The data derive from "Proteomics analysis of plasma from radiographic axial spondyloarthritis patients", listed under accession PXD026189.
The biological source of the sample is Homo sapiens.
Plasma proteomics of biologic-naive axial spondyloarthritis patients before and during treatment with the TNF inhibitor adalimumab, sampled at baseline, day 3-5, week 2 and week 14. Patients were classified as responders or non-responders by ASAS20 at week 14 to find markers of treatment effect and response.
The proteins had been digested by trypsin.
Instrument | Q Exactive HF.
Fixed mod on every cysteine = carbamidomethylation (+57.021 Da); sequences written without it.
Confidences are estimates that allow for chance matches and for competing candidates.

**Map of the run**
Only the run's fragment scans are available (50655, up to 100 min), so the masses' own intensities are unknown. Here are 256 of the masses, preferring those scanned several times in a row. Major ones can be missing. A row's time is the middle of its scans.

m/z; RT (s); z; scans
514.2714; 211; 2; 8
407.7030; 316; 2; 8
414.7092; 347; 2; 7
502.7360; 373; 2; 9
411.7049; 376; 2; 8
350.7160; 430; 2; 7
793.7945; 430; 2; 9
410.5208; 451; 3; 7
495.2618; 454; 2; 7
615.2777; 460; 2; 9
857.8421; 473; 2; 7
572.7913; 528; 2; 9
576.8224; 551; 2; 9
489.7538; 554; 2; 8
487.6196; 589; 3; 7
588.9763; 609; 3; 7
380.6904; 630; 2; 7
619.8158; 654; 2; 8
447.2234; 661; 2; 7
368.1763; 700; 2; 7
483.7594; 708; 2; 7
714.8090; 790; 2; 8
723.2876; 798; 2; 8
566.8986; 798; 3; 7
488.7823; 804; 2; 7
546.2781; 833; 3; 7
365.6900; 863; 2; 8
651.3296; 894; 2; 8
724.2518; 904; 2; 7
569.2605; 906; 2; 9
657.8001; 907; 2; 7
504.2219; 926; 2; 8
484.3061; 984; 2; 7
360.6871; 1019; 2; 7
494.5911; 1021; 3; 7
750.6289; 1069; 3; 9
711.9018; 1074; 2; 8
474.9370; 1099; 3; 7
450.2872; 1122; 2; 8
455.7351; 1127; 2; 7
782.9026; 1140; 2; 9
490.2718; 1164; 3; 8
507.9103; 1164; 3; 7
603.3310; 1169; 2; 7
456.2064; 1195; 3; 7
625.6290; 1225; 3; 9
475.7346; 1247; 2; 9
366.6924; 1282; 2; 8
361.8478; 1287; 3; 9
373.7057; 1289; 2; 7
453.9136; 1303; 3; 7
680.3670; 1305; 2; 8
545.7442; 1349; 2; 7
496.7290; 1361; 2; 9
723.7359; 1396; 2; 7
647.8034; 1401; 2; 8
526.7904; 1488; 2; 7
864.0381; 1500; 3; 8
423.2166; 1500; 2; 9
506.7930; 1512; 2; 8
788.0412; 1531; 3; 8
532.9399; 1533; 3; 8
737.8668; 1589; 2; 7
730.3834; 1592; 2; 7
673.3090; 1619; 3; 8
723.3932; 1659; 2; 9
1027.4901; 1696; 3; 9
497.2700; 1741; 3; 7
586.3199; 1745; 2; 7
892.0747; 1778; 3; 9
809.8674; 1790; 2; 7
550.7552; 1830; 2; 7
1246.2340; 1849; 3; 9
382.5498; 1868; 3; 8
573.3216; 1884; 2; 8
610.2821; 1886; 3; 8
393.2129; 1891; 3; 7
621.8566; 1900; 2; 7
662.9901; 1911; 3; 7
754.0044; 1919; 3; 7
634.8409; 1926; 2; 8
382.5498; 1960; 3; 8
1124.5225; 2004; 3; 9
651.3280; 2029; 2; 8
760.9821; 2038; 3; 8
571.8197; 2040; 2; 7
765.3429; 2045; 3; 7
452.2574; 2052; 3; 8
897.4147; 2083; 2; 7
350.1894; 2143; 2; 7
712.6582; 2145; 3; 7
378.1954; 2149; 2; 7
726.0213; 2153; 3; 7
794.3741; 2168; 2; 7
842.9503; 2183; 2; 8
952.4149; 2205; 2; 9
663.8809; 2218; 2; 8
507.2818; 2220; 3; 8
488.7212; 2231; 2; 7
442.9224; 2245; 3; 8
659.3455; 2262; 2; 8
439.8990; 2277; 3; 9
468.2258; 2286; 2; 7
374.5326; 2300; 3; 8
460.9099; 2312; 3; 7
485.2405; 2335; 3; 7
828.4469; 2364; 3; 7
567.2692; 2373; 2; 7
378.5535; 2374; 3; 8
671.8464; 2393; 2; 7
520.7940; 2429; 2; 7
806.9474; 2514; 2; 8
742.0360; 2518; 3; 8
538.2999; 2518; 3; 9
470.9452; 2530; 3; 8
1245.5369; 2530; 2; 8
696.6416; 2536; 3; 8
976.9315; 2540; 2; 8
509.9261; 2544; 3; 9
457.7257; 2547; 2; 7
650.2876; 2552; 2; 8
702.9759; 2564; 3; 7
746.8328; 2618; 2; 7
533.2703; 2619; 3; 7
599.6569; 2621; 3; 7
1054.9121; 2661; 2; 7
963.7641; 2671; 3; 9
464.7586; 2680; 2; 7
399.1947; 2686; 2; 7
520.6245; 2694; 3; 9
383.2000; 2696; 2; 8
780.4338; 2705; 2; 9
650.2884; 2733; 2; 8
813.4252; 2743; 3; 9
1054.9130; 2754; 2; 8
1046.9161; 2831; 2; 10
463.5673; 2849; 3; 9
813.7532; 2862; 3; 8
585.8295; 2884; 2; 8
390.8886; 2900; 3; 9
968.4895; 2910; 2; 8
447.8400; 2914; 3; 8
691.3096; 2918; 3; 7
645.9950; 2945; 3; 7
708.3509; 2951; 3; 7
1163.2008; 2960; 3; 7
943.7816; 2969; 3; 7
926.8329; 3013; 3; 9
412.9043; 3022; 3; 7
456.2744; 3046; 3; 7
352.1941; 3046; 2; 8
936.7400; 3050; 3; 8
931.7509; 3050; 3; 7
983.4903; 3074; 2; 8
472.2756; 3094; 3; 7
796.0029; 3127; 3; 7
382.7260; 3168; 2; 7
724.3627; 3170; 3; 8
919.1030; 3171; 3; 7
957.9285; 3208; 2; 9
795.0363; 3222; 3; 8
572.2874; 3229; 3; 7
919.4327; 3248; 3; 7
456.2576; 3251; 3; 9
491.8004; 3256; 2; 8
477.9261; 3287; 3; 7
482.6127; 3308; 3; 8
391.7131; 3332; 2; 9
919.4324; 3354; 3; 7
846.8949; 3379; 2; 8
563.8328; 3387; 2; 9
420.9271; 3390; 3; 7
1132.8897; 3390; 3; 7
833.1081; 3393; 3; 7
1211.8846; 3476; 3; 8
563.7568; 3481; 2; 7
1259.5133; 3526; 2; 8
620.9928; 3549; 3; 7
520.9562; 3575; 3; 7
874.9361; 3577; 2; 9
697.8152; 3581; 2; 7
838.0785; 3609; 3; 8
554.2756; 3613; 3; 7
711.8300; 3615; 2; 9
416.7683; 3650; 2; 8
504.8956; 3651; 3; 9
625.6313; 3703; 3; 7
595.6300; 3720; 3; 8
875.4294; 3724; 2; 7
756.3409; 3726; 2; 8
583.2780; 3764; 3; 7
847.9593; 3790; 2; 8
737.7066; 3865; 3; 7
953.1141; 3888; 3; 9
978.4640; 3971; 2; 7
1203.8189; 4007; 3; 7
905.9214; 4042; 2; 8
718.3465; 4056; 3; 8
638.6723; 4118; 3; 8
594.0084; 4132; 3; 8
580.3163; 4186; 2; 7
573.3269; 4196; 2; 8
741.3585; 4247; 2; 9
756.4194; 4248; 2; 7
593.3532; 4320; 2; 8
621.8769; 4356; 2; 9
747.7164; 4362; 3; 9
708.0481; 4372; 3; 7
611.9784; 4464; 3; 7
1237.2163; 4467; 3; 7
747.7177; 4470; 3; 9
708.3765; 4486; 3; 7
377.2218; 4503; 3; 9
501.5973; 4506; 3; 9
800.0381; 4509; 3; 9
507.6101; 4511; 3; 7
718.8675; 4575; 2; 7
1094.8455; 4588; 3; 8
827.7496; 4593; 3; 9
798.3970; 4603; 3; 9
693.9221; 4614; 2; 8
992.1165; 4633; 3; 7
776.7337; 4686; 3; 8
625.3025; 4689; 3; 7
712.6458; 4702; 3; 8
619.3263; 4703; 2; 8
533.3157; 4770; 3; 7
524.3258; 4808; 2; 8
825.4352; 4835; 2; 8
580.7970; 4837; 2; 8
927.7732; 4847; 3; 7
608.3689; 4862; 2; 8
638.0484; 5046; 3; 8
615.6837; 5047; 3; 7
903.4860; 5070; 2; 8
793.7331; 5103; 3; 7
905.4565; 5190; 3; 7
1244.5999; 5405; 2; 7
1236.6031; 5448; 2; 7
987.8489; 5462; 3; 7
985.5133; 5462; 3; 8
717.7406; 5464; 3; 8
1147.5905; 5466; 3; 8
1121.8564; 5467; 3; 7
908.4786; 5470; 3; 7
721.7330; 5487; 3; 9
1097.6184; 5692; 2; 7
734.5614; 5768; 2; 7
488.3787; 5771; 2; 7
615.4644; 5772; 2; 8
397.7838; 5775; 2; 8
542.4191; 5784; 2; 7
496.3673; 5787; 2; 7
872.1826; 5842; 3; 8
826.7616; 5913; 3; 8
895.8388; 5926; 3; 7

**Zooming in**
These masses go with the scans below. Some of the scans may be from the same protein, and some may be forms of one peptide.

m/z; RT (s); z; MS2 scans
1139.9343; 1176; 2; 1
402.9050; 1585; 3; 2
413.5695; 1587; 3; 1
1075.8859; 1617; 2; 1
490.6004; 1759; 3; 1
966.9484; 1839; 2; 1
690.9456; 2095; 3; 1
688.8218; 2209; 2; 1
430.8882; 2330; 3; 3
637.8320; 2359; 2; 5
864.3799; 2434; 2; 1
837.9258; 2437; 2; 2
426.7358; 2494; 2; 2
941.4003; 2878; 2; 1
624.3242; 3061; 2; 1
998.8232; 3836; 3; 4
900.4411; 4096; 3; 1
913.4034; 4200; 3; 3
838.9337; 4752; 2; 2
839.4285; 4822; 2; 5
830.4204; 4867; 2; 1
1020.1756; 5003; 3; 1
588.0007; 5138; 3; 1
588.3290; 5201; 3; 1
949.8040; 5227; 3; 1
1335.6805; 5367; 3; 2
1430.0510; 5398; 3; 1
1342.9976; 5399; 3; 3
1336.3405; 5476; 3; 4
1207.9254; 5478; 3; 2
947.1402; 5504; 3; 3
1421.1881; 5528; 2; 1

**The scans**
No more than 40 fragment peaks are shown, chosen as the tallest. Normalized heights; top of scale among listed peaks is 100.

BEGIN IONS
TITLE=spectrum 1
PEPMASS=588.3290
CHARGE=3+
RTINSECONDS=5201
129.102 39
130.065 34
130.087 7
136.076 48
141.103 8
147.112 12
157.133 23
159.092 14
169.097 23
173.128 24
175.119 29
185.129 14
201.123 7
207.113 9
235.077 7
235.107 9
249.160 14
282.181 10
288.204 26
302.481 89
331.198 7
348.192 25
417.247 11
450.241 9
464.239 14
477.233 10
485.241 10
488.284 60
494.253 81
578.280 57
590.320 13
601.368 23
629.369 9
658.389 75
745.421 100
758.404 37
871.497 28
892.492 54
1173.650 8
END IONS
Annotation: 175.12 is y(1) +R; 288.20 is y(2) +L; 417.25 is y(3) +E; 488.28 is y(4) +A; 601.37 is y(5) +L; 658.39 is y(6) +G; 745.42 is y(7) +S; 892.49 is y(8) +F; 185.13 is b(2) +LA; 348.19 is b(3) +Y; 590.32 is b(5) +LQ[Deamidated]; 758.40 is b(7) +PA; 871.50 is b(8) +L; 157.13 is a(2); 141.10 is internal PA-CO; 169.10 is internal PA; 207.11 is internal AY-CO; 235.11 is internal AY; 282.18 is internal PAL; 477.23 is internal AYLQ[Deamidated]; 136.08 is imm(Y)
Top hit: LAYLQ[Deamidated]PALFSGLAELR
Reliability: 98%
From: Insulin-like growth factor-binding protein complex acid labile subunit (IGFALS, P35858)

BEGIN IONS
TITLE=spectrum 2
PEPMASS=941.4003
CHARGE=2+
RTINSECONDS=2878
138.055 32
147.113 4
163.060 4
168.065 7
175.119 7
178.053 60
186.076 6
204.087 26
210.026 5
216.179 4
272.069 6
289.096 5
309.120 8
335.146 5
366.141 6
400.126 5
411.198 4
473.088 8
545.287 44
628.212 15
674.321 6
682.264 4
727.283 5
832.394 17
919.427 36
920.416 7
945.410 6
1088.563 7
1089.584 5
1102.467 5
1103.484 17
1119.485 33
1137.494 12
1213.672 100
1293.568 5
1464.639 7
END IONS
Annotation: 175.12 is y(1) +R; 335.15 is y(2) +C; 545.29 is y(4) +PI; 674.32 is y(5) +E; 832.39 is y(7) +GT; 919.43 is y(8) +S; 1137.49 is y(9) +W[Dioxidation]; 1293.57 is y(11) +GV; 1464.64 is y(13) +GN; 1119.49 is y(9)-H2O; 272.07 is b(2)-H2O; 400.13 is b(3)-H2O; 628.21 is b(6)-H2O; 727.28 is b(7)-H2O
Top hit: ECQGNGVW[Dioxidation]SGTEPICR
Reliability: 90%
From: Complement C2 (C2, P06681)

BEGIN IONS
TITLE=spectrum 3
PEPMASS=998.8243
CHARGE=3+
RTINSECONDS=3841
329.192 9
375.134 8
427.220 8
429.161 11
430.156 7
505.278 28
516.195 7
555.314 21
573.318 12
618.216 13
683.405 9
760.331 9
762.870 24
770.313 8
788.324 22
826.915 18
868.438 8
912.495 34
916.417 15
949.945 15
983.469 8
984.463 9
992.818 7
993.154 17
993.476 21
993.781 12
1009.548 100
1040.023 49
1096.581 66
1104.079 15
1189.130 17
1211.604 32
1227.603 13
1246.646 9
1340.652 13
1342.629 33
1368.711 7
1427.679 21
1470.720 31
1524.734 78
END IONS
Annotation: 329.19 is y(3) +GPR; 573.32 is y(5) +ML; 912.50 is y(8) +PLE; 1009.55 is y(9) +P; 505.28 is y(9)²⁺; 1096.58 is y(10) +S; 1211.60 is y(11) +D; 1340.65 is y(12) +E; 1427.68 is y(13) +S; 1524.73 is y(14) +P; 762.87 is y(14)²⁺; 826.92 is y(15)²⁺ +K; 1040.02 is y(19)²⁺; 1104.08 is y(20)²⁺ +K; 1189.13 is y(22)²⁺ +GL; 1246.65 is y(23)²⁺ +D; 375.13 is b(4); 618.22 is b(6) +QD; 788.32 is b(8) +GL; 916.42 is b(9) +K; 1227.60 is b(12) +PTI; 1342.63 is b(13) +D; 1470.72 is b(14) +K; 949.95 is b(18)²⁺; 770.31 is b(8)-H2O; 984.46 is b(19)-H2O²⁺; 760.33 is a(8); 992.82 is precursor-H2O³⁺; 993.15 is precursor-NH3³⁺; 427.22 is internal PTID; 429.16 is internal PSED; 430.16 is internal ADQD; 516.20 is internal PSEDS; 555.31 is internal PTIDK
Top hit: GMADQDGLKPTIDKPSEDSPPLEMLGPR
Reliability: 99%
From: Inter-alpha-trypsin inhibitor heavy chain H1 (ITIH1, P19827)

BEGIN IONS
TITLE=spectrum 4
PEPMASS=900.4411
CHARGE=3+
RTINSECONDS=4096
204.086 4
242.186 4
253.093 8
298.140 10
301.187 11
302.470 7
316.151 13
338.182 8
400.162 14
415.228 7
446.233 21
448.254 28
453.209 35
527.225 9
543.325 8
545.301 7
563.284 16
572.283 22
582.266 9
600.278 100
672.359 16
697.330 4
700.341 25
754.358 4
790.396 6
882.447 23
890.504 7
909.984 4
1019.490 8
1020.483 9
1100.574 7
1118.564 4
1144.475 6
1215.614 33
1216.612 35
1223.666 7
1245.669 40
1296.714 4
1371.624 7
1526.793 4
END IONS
Annotation: 446.23 is y(4); 545.30 is y(5) +V; 790.40 is y(7) +NM; 1019.49 is y(9) +TQ; 1118.56 is y(10) +V; 1215.61 is y(11) +P; 1144.48 is b(10); 1371.62 is b(12) +IN; 1216.61 is y(11) isotope
Top hit: EKFSDASYQ[Deamidated]SINIPVTQNMVPSSR
Reliability: 70%
Runners-up: EKFSDASYQSINIPVTQNMVPSSR isolated at M+1 - 5%; EKFSDASYQSIN[Deamidated]IPVTQNMVPSSR - 5%; something else - 20%
From: Complement C5 (C5, P01031), if the peptide is right

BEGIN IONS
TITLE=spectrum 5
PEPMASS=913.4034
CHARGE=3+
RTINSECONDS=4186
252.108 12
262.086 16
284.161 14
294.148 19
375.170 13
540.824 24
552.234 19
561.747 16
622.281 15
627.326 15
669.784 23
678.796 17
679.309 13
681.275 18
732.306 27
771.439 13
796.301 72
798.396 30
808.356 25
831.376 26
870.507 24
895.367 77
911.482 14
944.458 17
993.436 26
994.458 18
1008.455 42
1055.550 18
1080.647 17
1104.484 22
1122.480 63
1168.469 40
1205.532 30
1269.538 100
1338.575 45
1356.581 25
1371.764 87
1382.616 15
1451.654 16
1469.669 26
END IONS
Annotation: 294.15 is y(2) +M[Oxidation]K; 552.23 is y(4) +EE; 681.28 is y(5) +E; 796.30 is y(6) +D; 895.37 is y(7) +V; 1008.46 is y(8) +L; 1168.47 is y(9) +C; 1382.62 is y(11) +IT; 679.31 is b(7); 808.36 is b(8) +E; 993.44 is b(10) +GQ; 1122.48 is b(11) +E; 561.75 is b(11)²⁺; 1269.54 is b(12) +F; 1356.58 is b(13) +S; 678.80 is b(13)²⁺; 1469.67 is b(14) +I; 732.31 is y(6)-CH4SO; 831.38 is y(7)-CH4SO; 944.46 is y(8)-CH4SO; 1205.53 is y(10)-CH4SO; 1104.48 is b(11)-H2O; 1338.58 is b(13)-H2O; 669.78 is b(13)-H2O²⁺; 1451.65 is b(14)-H2O; 262.09 is internal TC; 375.17 is internal ITC
Top hit: ADVQAHGEGQEFSITCLVDEEEM[Oxidation]K
Reliability: 99%
From: Inter-alpha-trypsin inhibitor heavy chain H1 (ITIH1, P19827)

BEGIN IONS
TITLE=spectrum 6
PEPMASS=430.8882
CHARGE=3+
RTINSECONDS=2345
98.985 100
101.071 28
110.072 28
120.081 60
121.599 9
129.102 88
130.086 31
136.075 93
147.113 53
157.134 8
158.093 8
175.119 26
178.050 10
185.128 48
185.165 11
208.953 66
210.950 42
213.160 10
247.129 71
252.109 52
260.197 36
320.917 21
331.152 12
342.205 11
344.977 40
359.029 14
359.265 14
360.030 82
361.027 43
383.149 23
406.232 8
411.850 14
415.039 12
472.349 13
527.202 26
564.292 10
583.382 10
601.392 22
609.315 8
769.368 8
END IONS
Annotation: 147.11 is y(1) +K; 260.20 is y(2) +I; 359.27 is y(3) +V; 472.35 is y(4) +I; 601.39 is y(5) +E; 252.11 is b(2) +NH; 527.20 is b(4) +M[Oxidation]Q; 129.10 is y(1)-H2O; 130.09 is y(1)-NH3; 583.38 is y(5)-H2O; 342.21 is internal EIV; 101.07 is imm(Q); 110.07 is imm(H); 136.08 is imm(Y)
Top hit: NHM[Oxidation]QYEIVIK
Reliability: 99%
From: Inter-alpha-trypsin inhibitor heavy chain H1 (ITIH1, P19827)

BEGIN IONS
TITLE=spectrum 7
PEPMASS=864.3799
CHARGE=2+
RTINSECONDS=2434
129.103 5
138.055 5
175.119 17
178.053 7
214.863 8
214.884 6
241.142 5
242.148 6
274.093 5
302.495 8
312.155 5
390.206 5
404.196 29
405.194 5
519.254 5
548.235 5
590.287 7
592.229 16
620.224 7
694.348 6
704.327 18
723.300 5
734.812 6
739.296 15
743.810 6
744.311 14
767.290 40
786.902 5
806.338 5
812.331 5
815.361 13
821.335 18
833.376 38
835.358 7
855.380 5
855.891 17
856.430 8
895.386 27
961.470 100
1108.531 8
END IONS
Annotation: 175.12 is y(1) +R; 390.21 is y(3) +QS; 519.25 is y(4) +E; 590.29 is y(5) +A; 704.33 is y(6) +N; 833.38 is y(7) +E; 961.47 is y(8) +K; 1108.53 is y(9) +F; 743.81 is y(12)²⁺ +PLD[Cation:Fe]; 242.15 is b(2) +LQ; 620.22 is b(5) +PLD[Cation:Fe]; 767.29 is b(6) +F; 895.39 is b(7) +K; 815.36 is y(7)-H2O; 734.81 is y(12)-H2O²⁺; 592.23 is a(5); 739.30 is a(6); 855.38 is precursor-H2O²⁺
Top hit: LQPLDFKENAEQSR and an iron(III) ion in place of three protons (+52.911 Da), position not fixed by the fragments
Reliability: 90%
From: Antithrombin-III (SERPINC1, P01008)

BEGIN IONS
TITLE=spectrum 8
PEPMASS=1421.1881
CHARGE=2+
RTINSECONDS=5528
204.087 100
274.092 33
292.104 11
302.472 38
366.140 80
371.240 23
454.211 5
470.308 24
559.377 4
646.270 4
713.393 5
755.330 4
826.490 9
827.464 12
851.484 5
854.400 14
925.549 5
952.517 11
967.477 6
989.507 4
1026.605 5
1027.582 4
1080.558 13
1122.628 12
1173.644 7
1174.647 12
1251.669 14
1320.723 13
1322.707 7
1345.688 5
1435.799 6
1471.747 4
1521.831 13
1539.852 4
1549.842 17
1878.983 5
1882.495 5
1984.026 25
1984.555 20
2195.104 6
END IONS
Annotation: 559.38 is y(5); 851.48 is y(7) +EY; 952.52 is y(8) +T; 1122.63 is y(10) +GL; 1251.67 is y(11) +E; 1435.80 is y(13) +AI; 1549.84 is y(14) +N; 1878.98 is y(17) +DTI
Top hit: YGGGFYSTQ[Deamidated]DTINAIEGLTEYSLLVK isolated at M+1
Reliability: 80%
Runners-up: something else - 20%
From: Complement C5 (C5, P01031), if the peptide is right

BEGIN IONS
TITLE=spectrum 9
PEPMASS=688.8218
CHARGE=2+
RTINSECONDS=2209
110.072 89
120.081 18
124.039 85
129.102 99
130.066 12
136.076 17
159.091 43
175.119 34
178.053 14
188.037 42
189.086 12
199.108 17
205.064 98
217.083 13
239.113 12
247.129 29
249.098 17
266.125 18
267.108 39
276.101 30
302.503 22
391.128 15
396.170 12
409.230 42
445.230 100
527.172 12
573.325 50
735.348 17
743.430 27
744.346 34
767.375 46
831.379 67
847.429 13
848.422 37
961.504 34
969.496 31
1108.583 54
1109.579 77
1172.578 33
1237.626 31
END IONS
Annotation: 247.13 is y(2) +ID; 445.23 is y(4) +PT; 573.33 is y(5) +K; 743.43 is y(7) +GL; 1172.58 is y(11); 205.06 is b(2) +GM[Oxidation]; 276.10 is b(3) +A; 391.13 is b(4) +D; 969.50 is y(9)-NH3
Top hit: GM[Oxidation]ADQDGLKPTID
Reliability: 99%
From: Inter-alpha-trypsin inhibitor heavy chain H1 (ITIH1, P19827)

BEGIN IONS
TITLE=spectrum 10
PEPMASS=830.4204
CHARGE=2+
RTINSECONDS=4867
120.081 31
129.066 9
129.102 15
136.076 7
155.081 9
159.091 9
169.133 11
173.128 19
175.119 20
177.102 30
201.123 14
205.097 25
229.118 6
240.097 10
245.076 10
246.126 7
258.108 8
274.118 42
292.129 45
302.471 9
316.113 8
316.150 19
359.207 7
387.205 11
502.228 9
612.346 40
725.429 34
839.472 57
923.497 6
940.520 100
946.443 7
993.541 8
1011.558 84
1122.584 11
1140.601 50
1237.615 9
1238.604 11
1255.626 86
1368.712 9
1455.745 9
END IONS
Annotation: 175.12 is y(1) +R; 612.35 is y(6); 725.43 is y(7) +L; 839.47 is y(8) +N; 940.52 is y(9) +T; 1011.56 is y(10) +A; 1140.60 is y(11) +E; 1255.63 is y(12) +D; 1368.71 is y(13) +L; 1455.75 is y(14) +S; 205.10 is b(2) +GF; 292.13 is b(3) +S; 923.50 is y(9)-NH3; 993.54 is y(10)-H2O; 1122.58 is y(11)-H2O; 1237.62 is y(12)-H2O; 1238.60 is y(12)-NH3; 274.12 is b(3)-H2O; 387.21 is b(4)-H2O; 502.23 is b(5)-H2O; 177.10 is a(2); 173.13 is internal SL-CO; 201.12 is internal SL; 229.12 is internal LD; 245.08 is internal DE; 316.11 is internal DEA; 316.15 is internal SLD; 120.08 is imm(F)
Top hit: GFSLDEATNLN[Ammonia-loss]GGLLR
Reliability: 70%
Runners-up: something else - 30%
From: Inter-alpha-trypsin inhibitor heavy chain H1 (ITIH1, P19827), if the peptide is right

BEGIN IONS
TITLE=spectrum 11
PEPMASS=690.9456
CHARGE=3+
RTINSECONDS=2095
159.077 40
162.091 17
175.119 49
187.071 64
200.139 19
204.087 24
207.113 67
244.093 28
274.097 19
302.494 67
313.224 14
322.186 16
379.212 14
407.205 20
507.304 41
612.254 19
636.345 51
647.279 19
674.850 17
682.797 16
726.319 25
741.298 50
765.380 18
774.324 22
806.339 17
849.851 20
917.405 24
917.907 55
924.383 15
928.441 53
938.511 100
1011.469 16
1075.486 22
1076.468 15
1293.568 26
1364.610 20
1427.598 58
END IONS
Annotation: 175.12 is y(1) +R; 322.19 is y(2) +F; 507.30 is y(4) +GK; 636.35 is y(5) +E; 765.38 is y(6) +Q[Deamidated]; 928.44 is y(7) +Y; 1075.49 is y(8) +M[Oxidation]; 1293.57 is y(10) +SM; 647.28 is y(10)²⁺; 1364.61 is y(11) +A; 682.80 is y(11)²⁺; 726.32 is y(12)²⁺ +S; 806.34 is y(13)²⁺ +C; 849.85 is y(14)²⁺ +S; 187.07 is b(2) +AD; 244.09 is b(3) +G; 159.08 is a(2)
Top hit: ADGESCSASMM[Oxidation]YQ[Deamidated]EGKFR
Reliability: 95%
From: Antithrombin-III (SERPINC1, P01008)

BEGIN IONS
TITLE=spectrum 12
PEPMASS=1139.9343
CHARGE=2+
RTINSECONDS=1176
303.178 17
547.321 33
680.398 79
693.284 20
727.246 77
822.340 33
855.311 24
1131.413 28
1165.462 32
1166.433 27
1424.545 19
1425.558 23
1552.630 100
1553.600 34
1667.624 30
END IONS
Annotation: 303.18 is y(2) +QR; 822.34 is y(6); 1165.46 is y(9) +NND; 1424.55 is y(11) +CV; 1552.63 is y(13) +GA; 1667.62 is y(14) +D; 727.25 is b(5); 855.31 is b(7) +GA; 1131.41 is precursor-NH3²⁺; 1425.56 is y(11) isotope
Top hit: KCCYDGACVNNDETCEQR
Reliability: 90%
From: Complement C5 (C5, P01031)

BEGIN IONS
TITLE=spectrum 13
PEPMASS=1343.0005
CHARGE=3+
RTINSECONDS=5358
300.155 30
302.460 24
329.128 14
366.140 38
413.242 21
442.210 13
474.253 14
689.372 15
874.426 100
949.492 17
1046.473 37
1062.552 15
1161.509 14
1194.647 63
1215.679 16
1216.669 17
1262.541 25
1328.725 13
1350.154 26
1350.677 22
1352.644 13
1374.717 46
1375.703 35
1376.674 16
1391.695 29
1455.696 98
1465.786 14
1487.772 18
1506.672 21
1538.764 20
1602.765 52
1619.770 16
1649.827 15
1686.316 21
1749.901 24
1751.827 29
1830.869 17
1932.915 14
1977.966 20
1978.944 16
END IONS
Annotation: 874.43 is y(8); 1046.47 is y(10) +GD; 1161.51 is y(11) +D; 1262.54 is y(12) +T; 1506.67 is y(14) +ML; 1619.77 is y(15) +I; 300.16 is b(3) +GIE; 413.24 is b(4) +I; 1374.72 is b(25)-NH3²⁺
Top hit: GIEILNQVQESLPELSNHASILIMLTDGDPTEGVTDR and a sodium ion in place of a proton (+21.982 Da), position not fixed by the fragments
Reliability: 40%
Runners-up: something else - 60%
From: Inter-alpha-trypsin inhibitor heavy chain H1 (ITIH1, P19827), if the peptide is right

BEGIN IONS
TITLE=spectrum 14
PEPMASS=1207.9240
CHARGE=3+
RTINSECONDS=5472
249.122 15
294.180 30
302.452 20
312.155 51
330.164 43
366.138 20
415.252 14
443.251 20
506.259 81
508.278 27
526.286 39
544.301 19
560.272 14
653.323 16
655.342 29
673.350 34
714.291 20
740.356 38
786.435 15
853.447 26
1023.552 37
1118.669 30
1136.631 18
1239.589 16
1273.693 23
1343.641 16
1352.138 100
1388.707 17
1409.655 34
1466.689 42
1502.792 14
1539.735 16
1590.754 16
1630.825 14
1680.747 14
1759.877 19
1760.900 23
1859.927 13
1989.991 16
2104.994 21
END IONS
Annotation: 294.18 is y(2) +FK; 506.26 is y(4) +PD; 653.32 is y(5) +F; 740.36 is y(6) +S; 853.45 is y(7) +I; 1023.55 is y(9) +GI; 1136.63 is y(10) +I; 1273.69 is y(11) +H; 1388.71 is y(12) +D; 1630.83 is y(14) +EI; 1759.88 is y(15) +E; 1989.99 is y(17) +MV; 2104.99 is y(18) +D; 1352.14 is y(24)²⁺; 1409.66 is y(25)²⁺ +D; 1539.74 is y(27)²⁺ +FI; 330.16 is b(3) +ETV; 443.25 is b(4) +L; 544.30 is b(5) +T; 1343.64 is y(24)-NH3²⁺; 312.16 is b(3)-H2O; 526.29 is b(5)-H2O; 673.35 is b(6)-H2O; 786.44 is b(7)-H2O; 415.25 is a(4); 249.12 is internal TF
Top hit: ETVLTFIDPEGSEVDMVEEIDHIGIISFPDFK
Reliability: 99%
From: Complement C5 (C5, P01031)

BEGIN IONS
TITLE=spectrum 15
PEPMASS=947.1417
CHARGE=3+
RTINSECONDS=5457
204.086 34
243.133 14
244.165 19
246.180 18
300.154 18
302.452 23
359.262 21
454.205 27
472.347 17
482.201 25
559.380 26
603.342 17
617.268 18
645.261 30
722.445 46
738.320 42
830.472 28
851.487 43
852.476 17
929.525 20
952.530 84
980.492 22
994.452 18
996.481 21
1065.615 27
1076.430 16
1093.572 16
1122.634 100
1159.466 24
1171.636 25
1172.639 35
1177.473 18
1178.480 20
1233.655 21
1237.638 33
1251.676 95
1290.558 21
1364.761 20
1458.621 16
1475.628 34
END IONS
Annotation: 246.18 is y(2) +VK; 359.26 is y(3) +L; 472.35 is y(4) +L; 559.38 is y(5) +S; 722.45 is y(6) +Y; 851.49 is y(7) +E; 952.53 is y(8) +T; 1065.62 is y(9) +L; 1122.63 is y(10) +G; 1251.68 is y(11) +E; 1364.76 is y(12) +I; 482.20 is b(5); 645.26 is b(6) +Y; 1076.43 is b(10); 1177.47 is b(11) +T; 1290.56 is b(12) +I; 1475.63 is b(14) +NA; 1159.47 is b(11)-H2O; 1458.62 is b(14)-NH3; 454.21 is a(5); 617.27 is a(6); 243.13 is internal IE; 300.15 is internal IEG; 1178.48 is b(11) isotope
Top hit: YGGGFYSTQDTINAIEGLTEYSLLVK
Reliability: 99%
From: Complement C5 (C5, P01031)

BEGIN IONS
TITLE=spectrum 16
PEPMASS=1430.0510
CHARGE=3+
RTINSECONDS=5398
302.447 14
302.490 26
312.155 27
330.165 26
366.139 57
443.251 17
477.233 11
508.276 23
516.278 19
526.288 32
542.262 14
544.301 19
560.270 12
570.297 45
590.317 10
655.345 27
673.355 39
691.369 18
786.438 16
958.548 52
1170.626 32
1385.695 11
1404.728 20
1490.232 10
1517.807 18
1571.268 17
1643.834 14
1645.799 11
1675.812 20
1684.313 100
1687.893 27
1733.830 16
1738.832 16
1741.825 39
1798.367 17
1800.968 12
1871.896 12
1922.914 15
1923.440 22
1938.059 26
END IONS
Annotation: 570.30 is y(5); 958.55 is y(8) +FKI; 1170.63 is y(10) +PD; 1404.73 is y(12) +SF; 1517.81 is y(13) +I; 1687.89 is y(15) +GI; 1800.97 is y(16) +I; 1938.06 is y(17) +H; 1571.27 is y(28)²⁺; 1684.31 is y(30)²⁺ +PE; 1741.83 is y(31)²⁺ +D; 1798.37 is y(32)²⁺ +I; 1871.90 is y(33)²⁺ +F; 330.17 is b(3) +ETV; 443.25 is b(4) +L; 544.30 is b(5) +T; 691.37 is b(6) +F; 1490.23 is y(26)-H2O²⁺; 1675.81 is y(30)-NH3²⁺; 312.16 is b(3)-H2O; 526.29 is b(5)-H2O; 673.36 is b(6)-H2O; 786.44 is b(7)-H2O; 477.23 is internal TFID
Top hit: ETVLTFIDPEGSEVDMVEEIDHIGIISFPDFKIPSNPR isolated at M+2
Reliability: 90%
From: Complement C5 (C5, P01031)

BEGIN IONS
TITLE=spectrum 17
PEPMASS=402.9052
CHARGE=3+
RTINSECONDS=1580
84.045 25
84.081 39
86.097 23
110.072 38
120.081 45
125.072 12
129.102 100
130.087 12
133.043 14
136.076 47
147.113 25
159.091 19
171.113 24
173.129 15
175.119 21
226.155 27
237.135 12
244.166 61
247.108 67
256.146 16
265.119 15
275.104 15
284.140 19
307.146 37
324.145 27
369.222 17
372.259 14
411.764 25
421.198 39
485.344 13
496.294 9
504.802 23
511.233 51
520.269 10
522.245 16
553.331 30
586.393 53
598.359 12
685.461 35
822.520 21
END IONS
Annotation: 147.11 is y(1) +K; 244.17 is y(2) +P; 372.26 is y(3) +K; 485.34 is y(4) +I; 586.39 is y(5) +T; 685.46 is y(6) +V; 822.52 is y(7) +H; 411.76 is y(7)²⁺; 504.80 is y(8)²⁺ +W; 553.33 is y(9)²⁺ +P; 369.22 is y(9)³⁺; 522.25 is b(4); 129.10 is y(1)-H2O; 130.09 is y(1)-NH3; 226.16 is y(2)-H2O; 496.29 is y(8)-NH3²⁺; 171.11 is a(2); 421.20 is internal PWH; 520.27 is internal PWHV; 84.08 is imm(K-NH3); 86.10 is imm(L/I); 110.07 is imm(H); 159.09 is imm(W)
Top hit: TPWHVTIKPK
Reliability: 99%
From: Complement C2 (C2, P06681)

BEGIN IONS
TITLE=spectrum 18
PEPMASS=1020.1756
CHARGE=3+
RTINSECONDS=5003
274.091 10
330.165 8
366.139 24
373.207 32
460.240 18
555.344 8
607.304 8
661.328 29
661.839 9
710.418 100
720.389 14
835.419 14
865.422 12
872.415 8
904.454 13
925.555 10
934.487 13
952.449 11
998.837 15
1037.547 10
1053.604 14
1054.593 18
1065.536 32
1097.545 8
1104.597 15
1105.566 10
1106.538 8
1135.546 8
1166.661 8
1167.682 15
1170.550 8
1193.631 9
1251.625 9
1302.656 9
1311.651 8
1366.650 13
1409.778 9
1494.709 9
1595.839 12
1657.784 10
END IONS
Annotation: 373.21 is y(3) +PEK; 460.24 is y(4) +S; 607.30 is y(5) +F; 720.39 is y(6) +L; 835.42 is y(7) +D; 934.49 is y(8) +V; 1104.60 is y(10) +GL; 1251.63 is y(11) +M[Oxidation]; 1366.65 is y(12) +D; 1494.71 is y(13) +Q; 1097.55 is y(19)²⁺; 661.33 is b(5); 865.42 is b(7) +GF; 952.45 is b(8) +S; 1065.54 is b(9) +L; 1193.63 is b(10) +K; 661.84 is b(11)²⁺ +E; 904.45 is b(15)²⁺; 1302.66 is y(12)-CH4SO; 998.84 is precursor-CH4SO³⁺
Top hit: FRIEDGFSLKEQ[Deamidated]LQDM[Oxidation]GLVDLFSPEK
Reliability: 80%
Runners-up: FRIEDGFSLKEQLQ[Deamidated]DM[Oxidation]GLVDLFSPEK - 10%
Too few site-determining ions to place the modification firmly.
From: Antithrombin-III (SERPINC1, P01008)

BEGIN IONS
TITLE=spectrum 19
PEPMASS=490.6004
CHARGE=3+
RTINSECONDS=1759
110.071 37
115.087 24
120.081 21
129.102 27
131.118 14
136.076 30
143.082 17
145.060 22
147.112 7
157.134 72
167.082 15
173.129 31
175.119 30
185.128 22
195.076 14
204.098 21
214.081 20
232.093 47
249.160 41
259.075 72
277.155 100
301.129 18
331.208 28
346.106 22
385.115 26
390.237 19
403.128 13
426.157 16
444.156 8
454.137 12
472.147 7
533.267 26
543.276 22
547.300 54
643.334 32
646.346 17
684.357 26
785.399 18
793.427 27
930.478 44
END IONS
Annotation: 175.12 is y(1) +R; 547.30 is y(4) +PQF; 684.36 is y(5) +H; 785.40 is y(6) +T; 543.28 is y(9)²⁺ +GDK; 643.33 is y(11)²⁺ +SL; 185.13 is b(2) +AL; 157.13 is a(2); 110.07 is imm(H); 120.08 is imm(F)
Top hit: ALSLGDKTHPQFR
Reliability: 99%
From: Complement C5 (C5, P01031)

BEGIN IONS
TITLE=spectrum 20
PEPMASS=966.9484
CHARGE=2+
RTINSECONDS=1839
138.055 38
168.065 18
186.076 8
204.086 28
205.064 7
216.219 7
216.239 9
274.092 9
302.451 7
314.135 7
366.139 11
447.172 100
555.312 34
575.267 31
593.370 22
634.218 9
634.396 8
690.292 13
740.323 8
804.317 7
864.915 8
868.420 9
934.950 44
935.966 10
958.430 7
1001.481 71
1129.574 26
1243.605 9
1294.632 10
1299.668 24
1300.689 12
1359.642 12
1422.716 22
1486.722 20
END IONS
Against scan 9, the neutral mass is about 556.25 Da heavier. Recurring here: that scan's b(2). Moved by the same mass: that scan's y(4) to 1001.48 (y(9) here), y(5) to 1129.57 (y(10) here), y(7) to 1299.67 (y(12) here).
Annotation: 447.17 is y(4); 575.27 is y(5) +K; 690.29 is y(6) +D; 1001.48 is y(9) +PTI; 1129.57 is y(10) +K; 1299.67 is y(12) +GL; 864.92 is y(16)²⁺; 205.06 is b(2) +GM[Oxidation]; 634.22 is b(6); 804.32 is b(8) +GL; 1243.61 is b(12); 1486.72 is b(14) +DK; 740.32 is b(8)-CH4SO; 868.42 is b(9)-CH4SO; 1294.63 is b(13)-CH4SO; 1422.72 is b(14)-CH4SO; 934.95 is precursor-CH4SO²⁺; 958.43 is precursor-NH3²⁺; 314.14 is internal PSE; 555.31 is internal PTIDK
Top hit: GM[Oxidation]ADQDGLKPTIDKPSED
Reliability: 90%
From: Inter-alpha-trypsin inhibitor heavy chain H1 (ITIH1, P19827)

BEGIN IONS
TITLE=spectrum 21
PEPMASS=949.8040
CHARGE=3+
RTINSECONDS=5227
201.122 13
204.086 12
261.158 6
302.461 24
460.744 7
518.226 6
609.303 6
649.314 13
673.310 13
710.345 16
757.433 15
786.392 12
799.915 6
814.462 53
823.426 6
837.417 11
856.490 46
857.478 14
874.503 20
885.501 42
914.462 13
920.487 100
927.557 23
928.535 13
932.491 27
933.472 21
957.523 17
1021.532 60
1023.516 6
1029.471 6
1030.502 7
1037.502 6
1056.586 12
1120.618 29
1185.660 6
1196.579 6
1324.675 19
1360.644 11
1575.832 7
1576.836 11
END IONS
Annotation: 609.30 is y(5); 710.35 is y(6) +T; 823.43 is y(7) +L; 920.49 is y(8) +P; 460.74 is y(8)²⁺; 1021.53 is y(9) +T; 1120.62 is y(10) +V; 1324.68 is y(12) +GF; 673.31 is b(7); 786.39 is b(8) +L; 914.46 is b(9) +Q; 1360.64 is b(13); 856.49 is y(8)-CH4SO
Top hit: AN[Deamidated]LSSQALQMSLDYGFVTPLTSM[Oxidation]SIR
Reliability: 50%
Runners-up: ANLSSQ[Deamidated]ALQMSLDYGFVTPLTSM[Oxidation]SIR - 35%; something else - 15%
Too few site-determining ions to place the modification firmly.
From: Inter-alpha-trypsin inhibitor heavy chain H1 (ITIH1, P19827)

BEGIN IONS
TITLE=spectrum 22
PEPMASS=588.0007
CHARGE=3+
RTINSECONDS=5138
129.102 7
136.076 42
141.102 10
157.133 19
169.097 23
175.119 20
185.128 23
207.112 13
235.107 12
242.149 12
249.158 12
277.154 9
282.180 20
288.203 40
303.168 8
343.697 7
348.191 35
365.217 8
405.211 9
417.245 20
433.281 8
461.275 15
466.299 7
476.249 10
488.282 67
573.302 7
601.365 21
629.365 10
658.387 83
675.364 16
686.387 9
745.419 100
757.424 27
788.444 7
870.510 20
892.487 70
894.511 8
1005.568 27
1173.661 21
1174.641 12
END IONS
Against scan 1, this peptide measures about 0.98 Da lighter. Recurring here: scan 1's y(1), y(2), y(3), y(4), y(5), y(6), y(7) and y(8). Shifted by that mass: scan 1's b(7) to 757.42, b(8) to 870.51.
Annotation: 175.12 is y(1) +R; 288.20 is y(2) +L; 417.25 is y(3) +E; 488.28 is y(4) +A; 601.37 is y(5) +L; 658.39 is y(6) +G; 745.42 is y(7) +S; 892.49 is y(8) +F; 1005.57 is y(9) +L; 1173.66 is y(11) +PA; 185.13 is b(2) +LA; 348.19 is b(3) +Y; 461.28 is b(4) +L; 686.39 is b(6) +QP; 757.42 is b(7) +A; 870.51 is b(8) +L; 157.13 is a(2); 433.28 is a(4); 141.10 is internal PA-CO; 169.10 is internal PA; 207.11 is internal AY-CO; 235.11 is internal AY; 242.15 is internal LQ; 249.16 is internal YL-CO; 277.15 is internal YL; 282.18 is internal PAL; 405.21 is internal YLQ; 476.25 is internal AYLQ; 573.30 is internal PALFSG; 136.08 is imm(Y)
Top hit: LAYLQPALFSGLAELR
Reliability: 99%
From: Insulin-like growth factor-binding protein complex acid labile subunit (IGFALS, P35858)

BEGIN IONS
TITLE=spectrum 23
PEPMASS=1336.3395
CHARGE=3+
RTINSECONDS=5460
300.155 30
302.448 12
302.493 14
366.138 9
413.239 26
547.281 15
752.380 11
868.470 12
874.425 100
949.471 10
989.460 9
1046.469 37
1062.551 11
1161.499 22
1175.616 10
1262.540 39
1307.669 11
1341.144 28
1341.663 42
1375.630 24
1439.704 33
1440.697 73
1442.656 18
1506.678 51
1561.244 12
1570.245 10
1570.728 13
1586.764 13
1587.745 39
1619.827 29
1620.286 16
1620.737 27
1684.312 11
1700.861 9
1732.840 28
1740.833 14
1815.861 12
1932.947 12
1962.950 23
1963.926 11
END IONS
Annotation: 547.28 is y(5); 874.43 is y(8) +PTE; 989.46 is y(9) +D; 1046.47 is y(10) +G; 1161.50 is y(11) +D; 1262.54 is y(12) +T; 1375.63 is y(13) +L; 1506.68 is y(14) +M; 1732.84 is y(16) +LI; 1932.95 is y(18) +SI; 1341.66 is y(25)²⁺; 1570.25 is y(29)²⁺; 1684.31 is y(31)²⁺ +Q[Deamidated]V; 300.16 is b(3) +GIE; 413.24 is b(4) +I; 868.47 is b(8); 1561.24 is y(29)-H2O²⁺; 752.38 is b(7)-NH3; 1307.67 is b(12)-H2O
Top hit: GIEILNQ[Deamidated]VQESLPELSN[Deamidated]HASILIMLTDGDPTEGVTDR
Reliability: 30%
Runners-up: GIEILNQVQESLPELSN[Deamidated]HASILIMLTDGDPTEGVTDR isolated at M+1 - 25%; GIEILNQVQ[Deamidated]ESLPELSNHASILIMLTDGDPTEGVTDR isolated at M+1 - 10%; GIEILNQVQ[Deamidated]ESLPELSN[Deamidated]HASILIMLTDGDPTEGVTDR - 10%; something else - 25%
From: Inter-alpha-trypsin inhibitor heavy chain H1 (ITIH1, P19827), if the peptide is right

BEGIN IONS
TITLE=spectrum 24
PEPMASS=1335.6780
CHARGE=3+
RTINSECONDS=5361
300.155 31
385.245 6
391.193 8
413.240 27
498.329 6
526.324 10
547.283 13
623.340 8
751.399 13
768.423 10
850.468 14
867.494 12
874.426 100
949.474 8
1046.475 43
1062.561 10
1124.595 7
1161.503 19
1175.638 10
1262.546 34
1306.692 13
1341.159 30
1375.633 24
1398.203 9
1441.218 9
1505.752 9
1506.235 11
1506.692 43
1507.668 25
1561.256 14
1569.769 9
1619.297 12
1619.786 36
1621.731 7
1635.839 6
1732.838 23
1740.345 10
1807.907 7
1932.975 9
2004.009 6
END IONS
Annotation: 391.19 is y(3) +TDR; 547.28 is y(5) +GV; 874.43 is y(8) +PTE; 1046.48 is y(10) +GD; 1161.50 is y(11) +D; 1262.55 is y(12) +T; 1375.63 is y(13) +L; 1732.84 is y(16) +LIM; 1932.98 is y(18) +SI; 2004.01 is y(19) +A; 1341.16 is y(25)²⁺; 1441.22 is y(27)²⁺ +SL; 1569.77 is y(29)²⁺ +QE; 1619.30 is y(30)²⁺ +V; 1740.35 is y(32)²⁺ +NQ; 300.16 is b(3) +GIE; 413.24 is b(4) +I; 526.32 is b(5) +L; 768.42 is b(7) +NQ; 867.49 is b(8) +V; 1124.60 is b(10) +QE; 1807.91 is b(34)²⁺; 1561.26 is y(29)-NH3²⁺; 623.34 is b(6)-NH3; 751.40 is b(7)-NH3; 850.47 is b(8)-NH3; 1306.69 is b(12)-H2O; 385.25 is a(4); 498.33 is a(5); 1619.79 is y(30)²⁺ isotope
Top hit: GIEILNQVQESLPELSNHASILIMLTDGDPTEGVTDR
Reliability: 99%
From: Inter-alpha-trypsin inhibitor heavy chain H1 (ITIH1, P19827)

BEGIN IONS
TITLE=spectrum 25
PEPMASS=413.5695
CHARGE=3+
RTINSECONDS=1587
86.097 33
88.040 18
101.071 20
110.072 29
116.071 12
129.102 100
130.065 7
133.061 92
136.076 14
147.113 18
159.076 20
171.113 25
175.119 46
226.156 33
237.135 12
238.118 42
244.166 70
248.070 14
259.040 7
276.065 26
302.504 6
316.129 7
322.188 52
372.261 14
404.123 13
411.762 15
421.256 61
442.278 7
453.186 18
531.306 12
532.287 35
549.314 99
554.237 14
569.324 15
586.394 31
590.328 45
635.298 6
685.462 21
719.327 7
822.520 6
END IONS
Compared with scan 17, the neutral mass is about 31.99 Da heavier. Shared peaks include that scan's y(1), y(2), y(3), y(5), y(6), y(7) and y(7)²⁺. Shifted by that mass, divided by the ion's charge: that scan's b(4) to 554.24, y(9)²⁺ to 569.32.
Annotation: 147.11 is y(1) +K; 244.17 is y(2) +P; 372.26 is y(3) +K; 586.39 is y(5) +TI; 685.46 is y(6) +V; 822.52 is y(7) +H; 411.76 is y(7)²⁺; 569.32 is y(9)²⁺ +PW[Dioxidation]; 554.24 is b(4); 129.10 is y(1)-H2O; 226.16 is y(2)-H2O; 635.30 is b(5)-H2O; 171.11 is a(2); 453.19 is internal PW[Dioxidation]H; 86.10 is imm(L/I); 110.07 is imm(H)
Top hit: TPW[Dioxidation]HVTIKPK
Reliability: 90%
From: Complement C2 (C2, P06681)

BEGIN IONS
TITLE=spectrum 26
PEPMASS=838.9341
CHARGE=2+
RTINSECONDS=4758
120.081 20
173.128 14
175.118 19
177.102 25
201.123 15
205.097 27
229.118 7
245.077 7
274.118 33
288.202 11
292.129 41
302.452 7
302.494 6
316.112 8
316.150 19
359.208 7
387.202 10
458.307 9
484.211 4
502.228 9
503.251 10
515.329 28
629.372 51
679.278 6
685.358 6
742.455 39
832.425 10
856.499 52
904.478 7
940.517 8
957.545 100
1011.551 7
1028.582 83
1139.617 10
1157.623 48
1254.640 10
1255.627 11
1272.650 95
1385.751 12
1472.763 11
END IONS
Annotation: 175.12 is y(1) +R; 288.20 is y(2) +L; 458.31 is y(4) +GL; 515.33 is y(5) +G; 629.37 is y(6) +N; 742.46 is y(7) +L; 856.50 is y(8) +N; 957.55 is y(9) +T; 1028.58 is y(10) +A; 1157.62 is y(11) +E; 1272.65 is y(12) +D; 1472.76 is y(14) +SL; 205.10 is b(2) +GF; 292.13 is b(3) +S; 940.52 is y(9)-NH3; 1011.55 is y(10)-NH3; 1139.62 is y(11)-H2O; 1254.64 is y(12)-H2O; 1255.63 is y(12)-NH3; 274.12 is b(3)-H2O; 387.20 is b(4)-H2O; 502.23 is b(5)-H2O; 177.10 is a(2); 173.13 is internal SL-CO; 201.12 is internal SL; 229.12 is internal LD; 245.08 is internal DE; 316.11 is internal DEA; 316.15 is internal SLD; 120.08 is imm(F)
Top hit: GFSLDEATNLNGGLLR
Reliability: 99%
From: Inter-alpha-trypsin inhibitor heavy chain H1 (ITIH1, P19827)

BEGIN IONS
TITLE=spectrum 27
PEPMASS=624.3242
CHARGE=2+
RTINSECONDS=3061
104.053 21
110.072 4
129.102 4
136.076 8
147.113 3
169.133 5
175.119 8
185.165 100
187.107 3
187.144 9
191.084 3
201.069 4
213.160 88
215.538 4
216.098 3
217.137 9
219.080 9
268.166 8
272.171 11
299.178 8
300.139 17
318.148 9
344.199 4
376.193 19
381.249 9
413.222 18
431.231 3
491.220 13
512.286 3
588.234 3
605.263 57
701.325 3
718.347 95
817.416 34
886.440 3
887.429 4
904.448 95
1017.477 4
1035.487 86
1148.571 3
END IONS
Annotation: 175.12 is y(1) +R; 376.19 is y(3) +NS; 491.22 is y(4) +D; 605.26 is y(5) +N; 718.35 is y(6) +L; 817.42 is y(7) +V; 904.45 is y(8) +S; 1035.49 is y(9) +M; 1148.57 is y(10) +L; 213.16 is b(2) +VL; 344.20 is b(3) +M; 431.23 is b(4) +S; 588.23 is y(5)-NH3; 701.33 is y(6)-NH3; 886.44 is y(8)-H2O; 1017.48 is y(9)-H2O; 413.22 is b(4)-H2O; 512.29 is b(5)-H2O; 185.17 is a(2); 187.11 is internal SV; 191.08 is internal MS-CO; 201.07 is internal MS-H2O; 219.08 is internal MS; 300.14 is internal MSV-H2O; 318.15 is internal MSV; 104.05 is imm(M)
Top hit: VLMSVLNDNSR
Reliability: 99%
From: Complement C2 (C2, P06681)

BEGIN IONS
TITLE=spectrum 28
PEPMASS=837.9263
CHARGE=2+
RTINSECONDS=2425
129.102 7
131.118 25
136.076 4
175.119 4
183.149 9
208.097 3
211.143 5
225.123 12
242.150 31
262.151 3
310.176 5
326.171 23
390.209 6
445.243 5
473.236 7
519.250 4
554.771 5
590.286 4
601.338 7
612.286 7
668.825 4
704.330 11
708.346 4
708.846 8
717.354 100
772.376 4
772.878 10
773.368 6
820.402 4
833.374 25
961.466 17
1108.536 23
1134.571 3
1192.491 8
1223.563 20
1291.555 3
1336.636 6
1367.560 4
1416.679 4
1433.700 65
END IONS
Compared with scan 7, the neutral mass is about 52.91 Da lighter. Recurring here: scan 7's y(1), y(3), y(4), y(5), y(6), y(7), y(8) and y(9). Shifted by that mass, divided by the ion's charge: scan 7's y(12)²⁺ to 717.35.
Annotation: 175.12 is y(1) +R; 262.15 is y(2) +S; 390.21 is y(3) +Q; 519.25 is y(4) +E; 590.29 is y(5) +A; 704.33 is y(6) +N; 833.37 is y(7) +E; 961.47 is y(8) +K; 1108.54 is y(9) +F; 554.77 is y(9)²⁺; 1223.56 is y(10) +D; 612.29 is y(10)²⁺; 1336.64 is y(11) +L; 668.83 is y(11)²⁺; 1433.70 is y(12) +P; 717.35 is y(12)²⁺; 242.15 is b(2) +LQ; 1416.68 is y(12)-NH3; 708.35 is y(12)-H2O²⁺; 708.85 is y(12)-NH3²⁺; 772.38 is y(13)-H2O²⁺; 225.12 is b(2)-NH3; 183.15 is internal PL-CO; 211.14 is internal PL; 326.17 is internal PLD; 473.24 is internal PLDF
Top hit: LQPLDFKENAEQSR
Reliability: 99%
From: Antithrombin-III (SERPINC1, P01008)

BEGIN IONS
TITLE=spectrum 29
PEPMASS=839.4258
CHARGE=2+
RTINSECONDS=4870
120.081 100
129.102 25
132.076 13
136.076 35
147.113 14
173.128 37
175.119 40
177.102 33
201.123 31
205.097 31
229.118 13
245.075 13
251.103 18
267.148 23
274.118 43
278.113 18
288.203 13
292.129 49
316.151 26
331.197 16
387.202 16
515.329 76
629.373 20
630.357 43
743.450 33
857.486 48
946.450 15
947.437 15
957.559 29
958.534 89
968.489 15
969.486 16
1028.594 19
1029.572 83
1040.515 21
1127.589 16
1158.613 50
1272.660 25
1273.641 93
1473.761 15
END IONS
Relative to scan 26, the neutral mass is about 0.98 Da heavier. Recurring here: scan 26's b(2), b(3), y(1), y(2) and y(5). Shifted by that mass: that scan's y(6) to 630.36, y(7) to 743.45, y(8) to 857.49, y(9) to 958.53, y(10) to 1029.57.
Annotation: 175.12 is y(1) +R; 288.20 is y(2) +L; 515.33 is y(5) +GGL; 630.36 is y(6) +N[Deamidated]; 743.45 is y(7) +L; 857.49 is y(8) +N; 958.53 is y(9) +T; 1029.57 is y(10) +A; 1158.61 is y(11) +E; 1273.64 is y(12) +D; 1473.76 is y(14) +SL; 205.10 is b(2) +GF; 292.13 is b(3) +S; 274.12 is b(3)-H2O; 387.20 is b(4)-H2O; 177.10 is a(2); 173.13 is internal SL-CO; 201.12 is internal SL; 229.12 is internal LD; 245.08 is internal DE; 316.15 is internal SLD; 120.08 is imm(F)
Top hit: GFSLDEATNLN[Deamidated]GGLLR
Reliability: 99%
From: Inter-alpha-trypsin inhibitor heavy chain H1 (ITIH1, P19827)

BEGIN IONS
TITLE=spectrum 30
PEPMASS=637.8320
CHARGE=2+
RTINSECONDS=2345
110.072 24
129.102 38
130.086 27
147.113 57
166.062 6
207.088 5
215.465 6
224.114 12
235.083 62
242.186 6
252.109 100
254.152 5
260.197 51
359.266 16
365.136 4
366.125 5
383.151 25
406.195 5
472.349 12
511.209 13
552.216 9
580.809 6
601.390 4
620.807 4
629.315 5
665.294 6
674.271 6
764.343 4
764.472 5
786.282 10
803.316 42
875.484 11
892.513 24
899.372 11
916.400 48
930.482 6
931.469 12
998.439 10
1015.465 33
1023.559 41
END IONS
Relative to scan 6, the neutral mass is about 15.99 Da lighter. Recurring here: scan 6's b(2), y(1), y(2), y(3), y(4) and y(5). Shifted by that mass: that scan's b(4) to 511.21.
Annotation: 147.11 is y(1) +K; 260.20 is y(2) +I; 359.27 is y(3) +V; 472.35 is y(4) +I; 601.39 is y(5) +E; 892.51 is y(7) +QY; 1023.56 is y(8) +M; 580.81 is y(9)²⁺ +H; 252.11 is b(2) +NH; 383.15 is b(3) +M; 511.21 is b(4) +Q; 674.27 is b(5) +Y; 803.32 is b(6) +E; 916.40 is b(7) +I; 1015.47 is b(8) +V; 129.10 is y(1)-H2O; 130.09 is y(1)-NH3; 242.19 is y(2)-H2O; 875.48 is y(7)-NH3; 235.08 is b(2)-NH3; 365.14 is b(3)-H2O; 366.13 is b(3)-NH3; 786.28 is b(6)-NH3; 899.37 is b(7)-NH3; 998.44 is b(8)-NH3; 224.11 is a(2); 629.32 is precursor-NH3²⁺; 406.20 is internal YEI; 552.22 is internal MQYE; 110.07 is imm(H)
Top hit: NHMQYEIVIK
Reliability: 99%
From: Inter-alpha-trypsin inhibitor heavy chain H1 (ITIH1, P19827)

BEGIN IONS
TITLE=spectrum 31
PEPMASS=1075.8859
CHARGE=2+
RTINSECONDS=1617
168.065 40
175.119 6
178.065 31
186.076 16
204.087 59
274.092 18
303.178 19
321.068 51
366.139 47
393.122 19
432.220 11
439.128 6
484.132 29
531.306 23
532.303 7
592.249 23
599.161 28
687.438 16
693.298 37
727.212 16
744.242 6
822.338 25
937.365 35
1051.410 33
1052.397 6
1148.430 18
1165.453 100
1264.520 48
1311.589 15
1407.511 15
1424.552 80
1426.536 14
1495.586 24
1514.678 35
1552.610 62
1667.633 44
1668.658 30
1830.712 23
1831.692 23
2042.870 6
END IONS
Relative to scan 12, this peptide measures about 128.10 Da lighter. Recurring here: that scan's y(2), y(6), y(9), y(11), y(13) and y(14). Moved by the same mass: that scan's b(5) to 599.16 (b(4) here), b(7) to 727.21 (b(6) here).
Annotation: 175.12 is y(1) +R; 303.18 is y(2) +Q; 432.22 is y(3) +E; 592.25 is y(4) +C; 693.30 is y(5) +T; 822.34 is y(6) +E; 937.37 is y(7) +D; 1051.41 is y(8) +N; 1165.45 is y(9) +N; 1264.52 is y(10) +V; 1424.55 is y(11) +C; 1495.59 is y(12) +A; 1552.61 is y(13) +G; 1667.63 is y(14) +D; 1830.71 is y(15) +Y; 321.07 is b(2) +CC; 484.13 is b(3) +Y; 599.16 is b(4) +D; 727.21 is b(6) +GA; 1148.43 is y(9)-NH3; 439.13 is internal CYD
Top hit: CCYDGACVNNDETCEQR
Reliability: 99%
From: Complement C5 (C5, P01031)

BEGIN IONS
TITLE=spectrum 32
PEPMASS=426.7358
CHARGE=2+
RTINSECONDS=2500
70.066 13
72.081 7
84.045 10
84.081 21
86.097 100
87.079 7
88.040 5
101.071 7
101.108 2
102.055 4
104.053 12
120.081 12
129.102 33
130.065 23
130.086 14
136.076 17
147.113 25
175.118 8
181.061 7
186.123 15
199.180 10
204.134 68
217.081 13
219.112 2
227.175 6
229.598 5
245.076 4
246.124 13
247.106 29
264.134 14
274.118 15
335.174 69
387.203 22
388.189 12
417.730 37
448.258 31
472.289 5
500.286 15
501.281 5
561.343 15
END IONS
Annotation: 147.11 is y(1) +K; 204.13 is y(2) +G; 335.17 is y(3) +M; 448.26 is y(4) +I; 561.34 is y(5) +L; 129.10 is y(1)-H2O; 130.09 is y(1)-NH3; 186.12 is y(2)-H2O; 274.12 is b(2)-H2O; 387.20 is b(3)-H2O; 388.19 is b(3)-NH3; 500.29 is b(4)-H2O; 101.07 is a(1); 264.13 is a(2); 417.73 is precursor-H2O²⁺; 199.18 is internal LI-CO; 227.18 is internal LI; 84.05 is imm(Q-NH3); 84.08 is imm(K-NH3); 86.10 is imm(L/I); 101.11 is imm(K); 104.05 is imm(M); 136.08 is imm(Y)
Top hit: QYLIMGK
Reliability: 99%
From: Complement C5 (C5, P01031)

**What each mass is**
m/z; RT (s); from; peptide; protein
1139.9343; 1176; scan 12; KCCYDGACVNNDETCEQR; C5
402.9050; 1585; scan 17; TPWHVTIKPK; C2
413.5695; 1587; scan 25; TPW[Dioxidation]HVTIKPK; C2
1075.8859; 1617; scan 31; CCYDGACVNNDETCEQR; C5
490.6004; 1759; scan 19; ALSLGDKTHPQFR; C5
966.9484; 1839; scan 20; GM[Oxidation]ADQDGLKPTIDKPSED; ITIH1
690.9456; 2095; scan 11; ADGESCSASMM[Oxidation]YQ[Deamidated]EGKFR; SERPINC1
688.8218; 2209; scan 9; GM[Oxidation]ADQDGLKPTID; ITIH1
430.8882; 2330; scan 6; NHM[Oxidation]QYEIVIK; ITIH1
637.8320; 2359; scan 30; NHMQYEIVIK; ITIH1
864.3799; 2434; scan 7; LQPLDFKENAEQSR with an iron(III) ion in place of three protons (+52.911 Da); the site is not settled; SERPINC1
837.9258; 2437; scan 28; LQPLDFKENAEQSR; SERPINC1
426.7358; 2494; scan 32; QYLIMGK; C5
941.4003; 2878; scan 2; ECQGNGVW[Dioxidation]SGTEPICR; C2
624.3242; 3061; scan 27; VLMSVLNDNSR; C2
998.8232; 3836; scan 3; GMADQDGLKPTIDKPSEDSPPLEMLGPR; ITIH1
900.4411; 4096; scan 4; EKFSDASYQ[Deamidated]SINIPVTQNMVPSSR (uncertain); C5, if the peptide is right
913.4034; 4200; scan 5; ADVQAHGEGQEFSITCLVDEEEM[Oxidation]K; ITIH1
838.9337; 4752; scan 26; GFSLDEATNLNGGLLR; ITIH1
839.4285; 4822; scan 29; GFSLDEATNLN[Deamidated]GGLLR; ITIH1
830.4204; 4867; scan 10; GFSLDEATNLN[Ammonia-loss]GGLLR (uncertain); ITIH1, if the peptide is right
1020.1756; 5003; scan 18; FRIEDGFSLKEQ[Deamidated]LQDM[Oxidation]GLVDLFSPEK (site uncertain); SERPINC1
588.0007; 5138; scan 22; LAYLQPALFSGLAELR; IGFALS
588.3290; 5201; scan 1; LAYLQ[Deamidated]PALFSGLAELR; IGFALS
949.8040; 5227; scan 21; AN[Deamidated]LSSQALQMSLDYGFVTPLTSM[Oxidation]SIR (site uncertain); ITIH1
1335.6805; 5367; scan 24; GIEILNQVQESLPELSNHASILIMLTDGDPTEGVTDR; ITIH1
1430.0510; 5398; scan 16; ETVLTFIDPEGSEVDMVEEIDHIGIISFPDFKIPSNPR isolated at M+2; C5
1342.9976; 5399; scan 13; GIEILNQVQESLPELSNHASILIMLTDGDPTEGVTDR, carrying a sodium ion in place of a proton (+21.982 Da) at an undetermined site (only a guess); ITIH1, if the peptide is right
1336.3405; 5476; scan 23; GIEILNQ[Deamidated]VQESLPELSN[Deamidated]HASILIMLTDGDPTEGVTDR (only a guess); ITIH1, if the peptide is right
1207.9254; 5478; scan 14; ETVLTFIDPEGSEVDMVEEIDHIGIISFPDFK; C5
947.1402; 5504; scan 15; YGGGFYSTQDTINAIEGLTEYSLLVK; C5
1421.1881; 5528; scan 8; YGGGFYSTQ[Deamidated]DTINAIEGLTEYSLLVK isolated at M+1 (uncertain); C5, if the peptide is right

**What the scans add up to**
- Scans 2, 17, 25 and 27: 3 peptides of Complement C2 (C2, P06681). These scans cover residues 190-205, 304-314 and 478-487 of its 752 residues.
- Scans 3, 5, 6, 9, 20, 21, 24, 26, 29 and 30: 8 peptides of Inter-alpha-trypsin inhibitor heavy chain H1 (ITIH1, P19827). These scans cover residues 171-180, 361-413, 525-548 and 587-640 of its 911 residues. Scans 10, 13 and 23 may belong here too.
- Scans 7, 11, 18 and 28: 3 peptides of Antithrombin-III (SERPINC1, P01008). These scans cover residues 202-215, 274-291 and 355-380 of its 464 residues.
- Scans 12, 14, 15, 16, 19, 31 and 32: 7 peptides of Complement C5 (C5, P01031). These scans cover residues 158-195, 697-714, 1194-1206, 1280-1305 and 1616-1622 of its 1676 residues. Scans 4 and 8 may belong here too.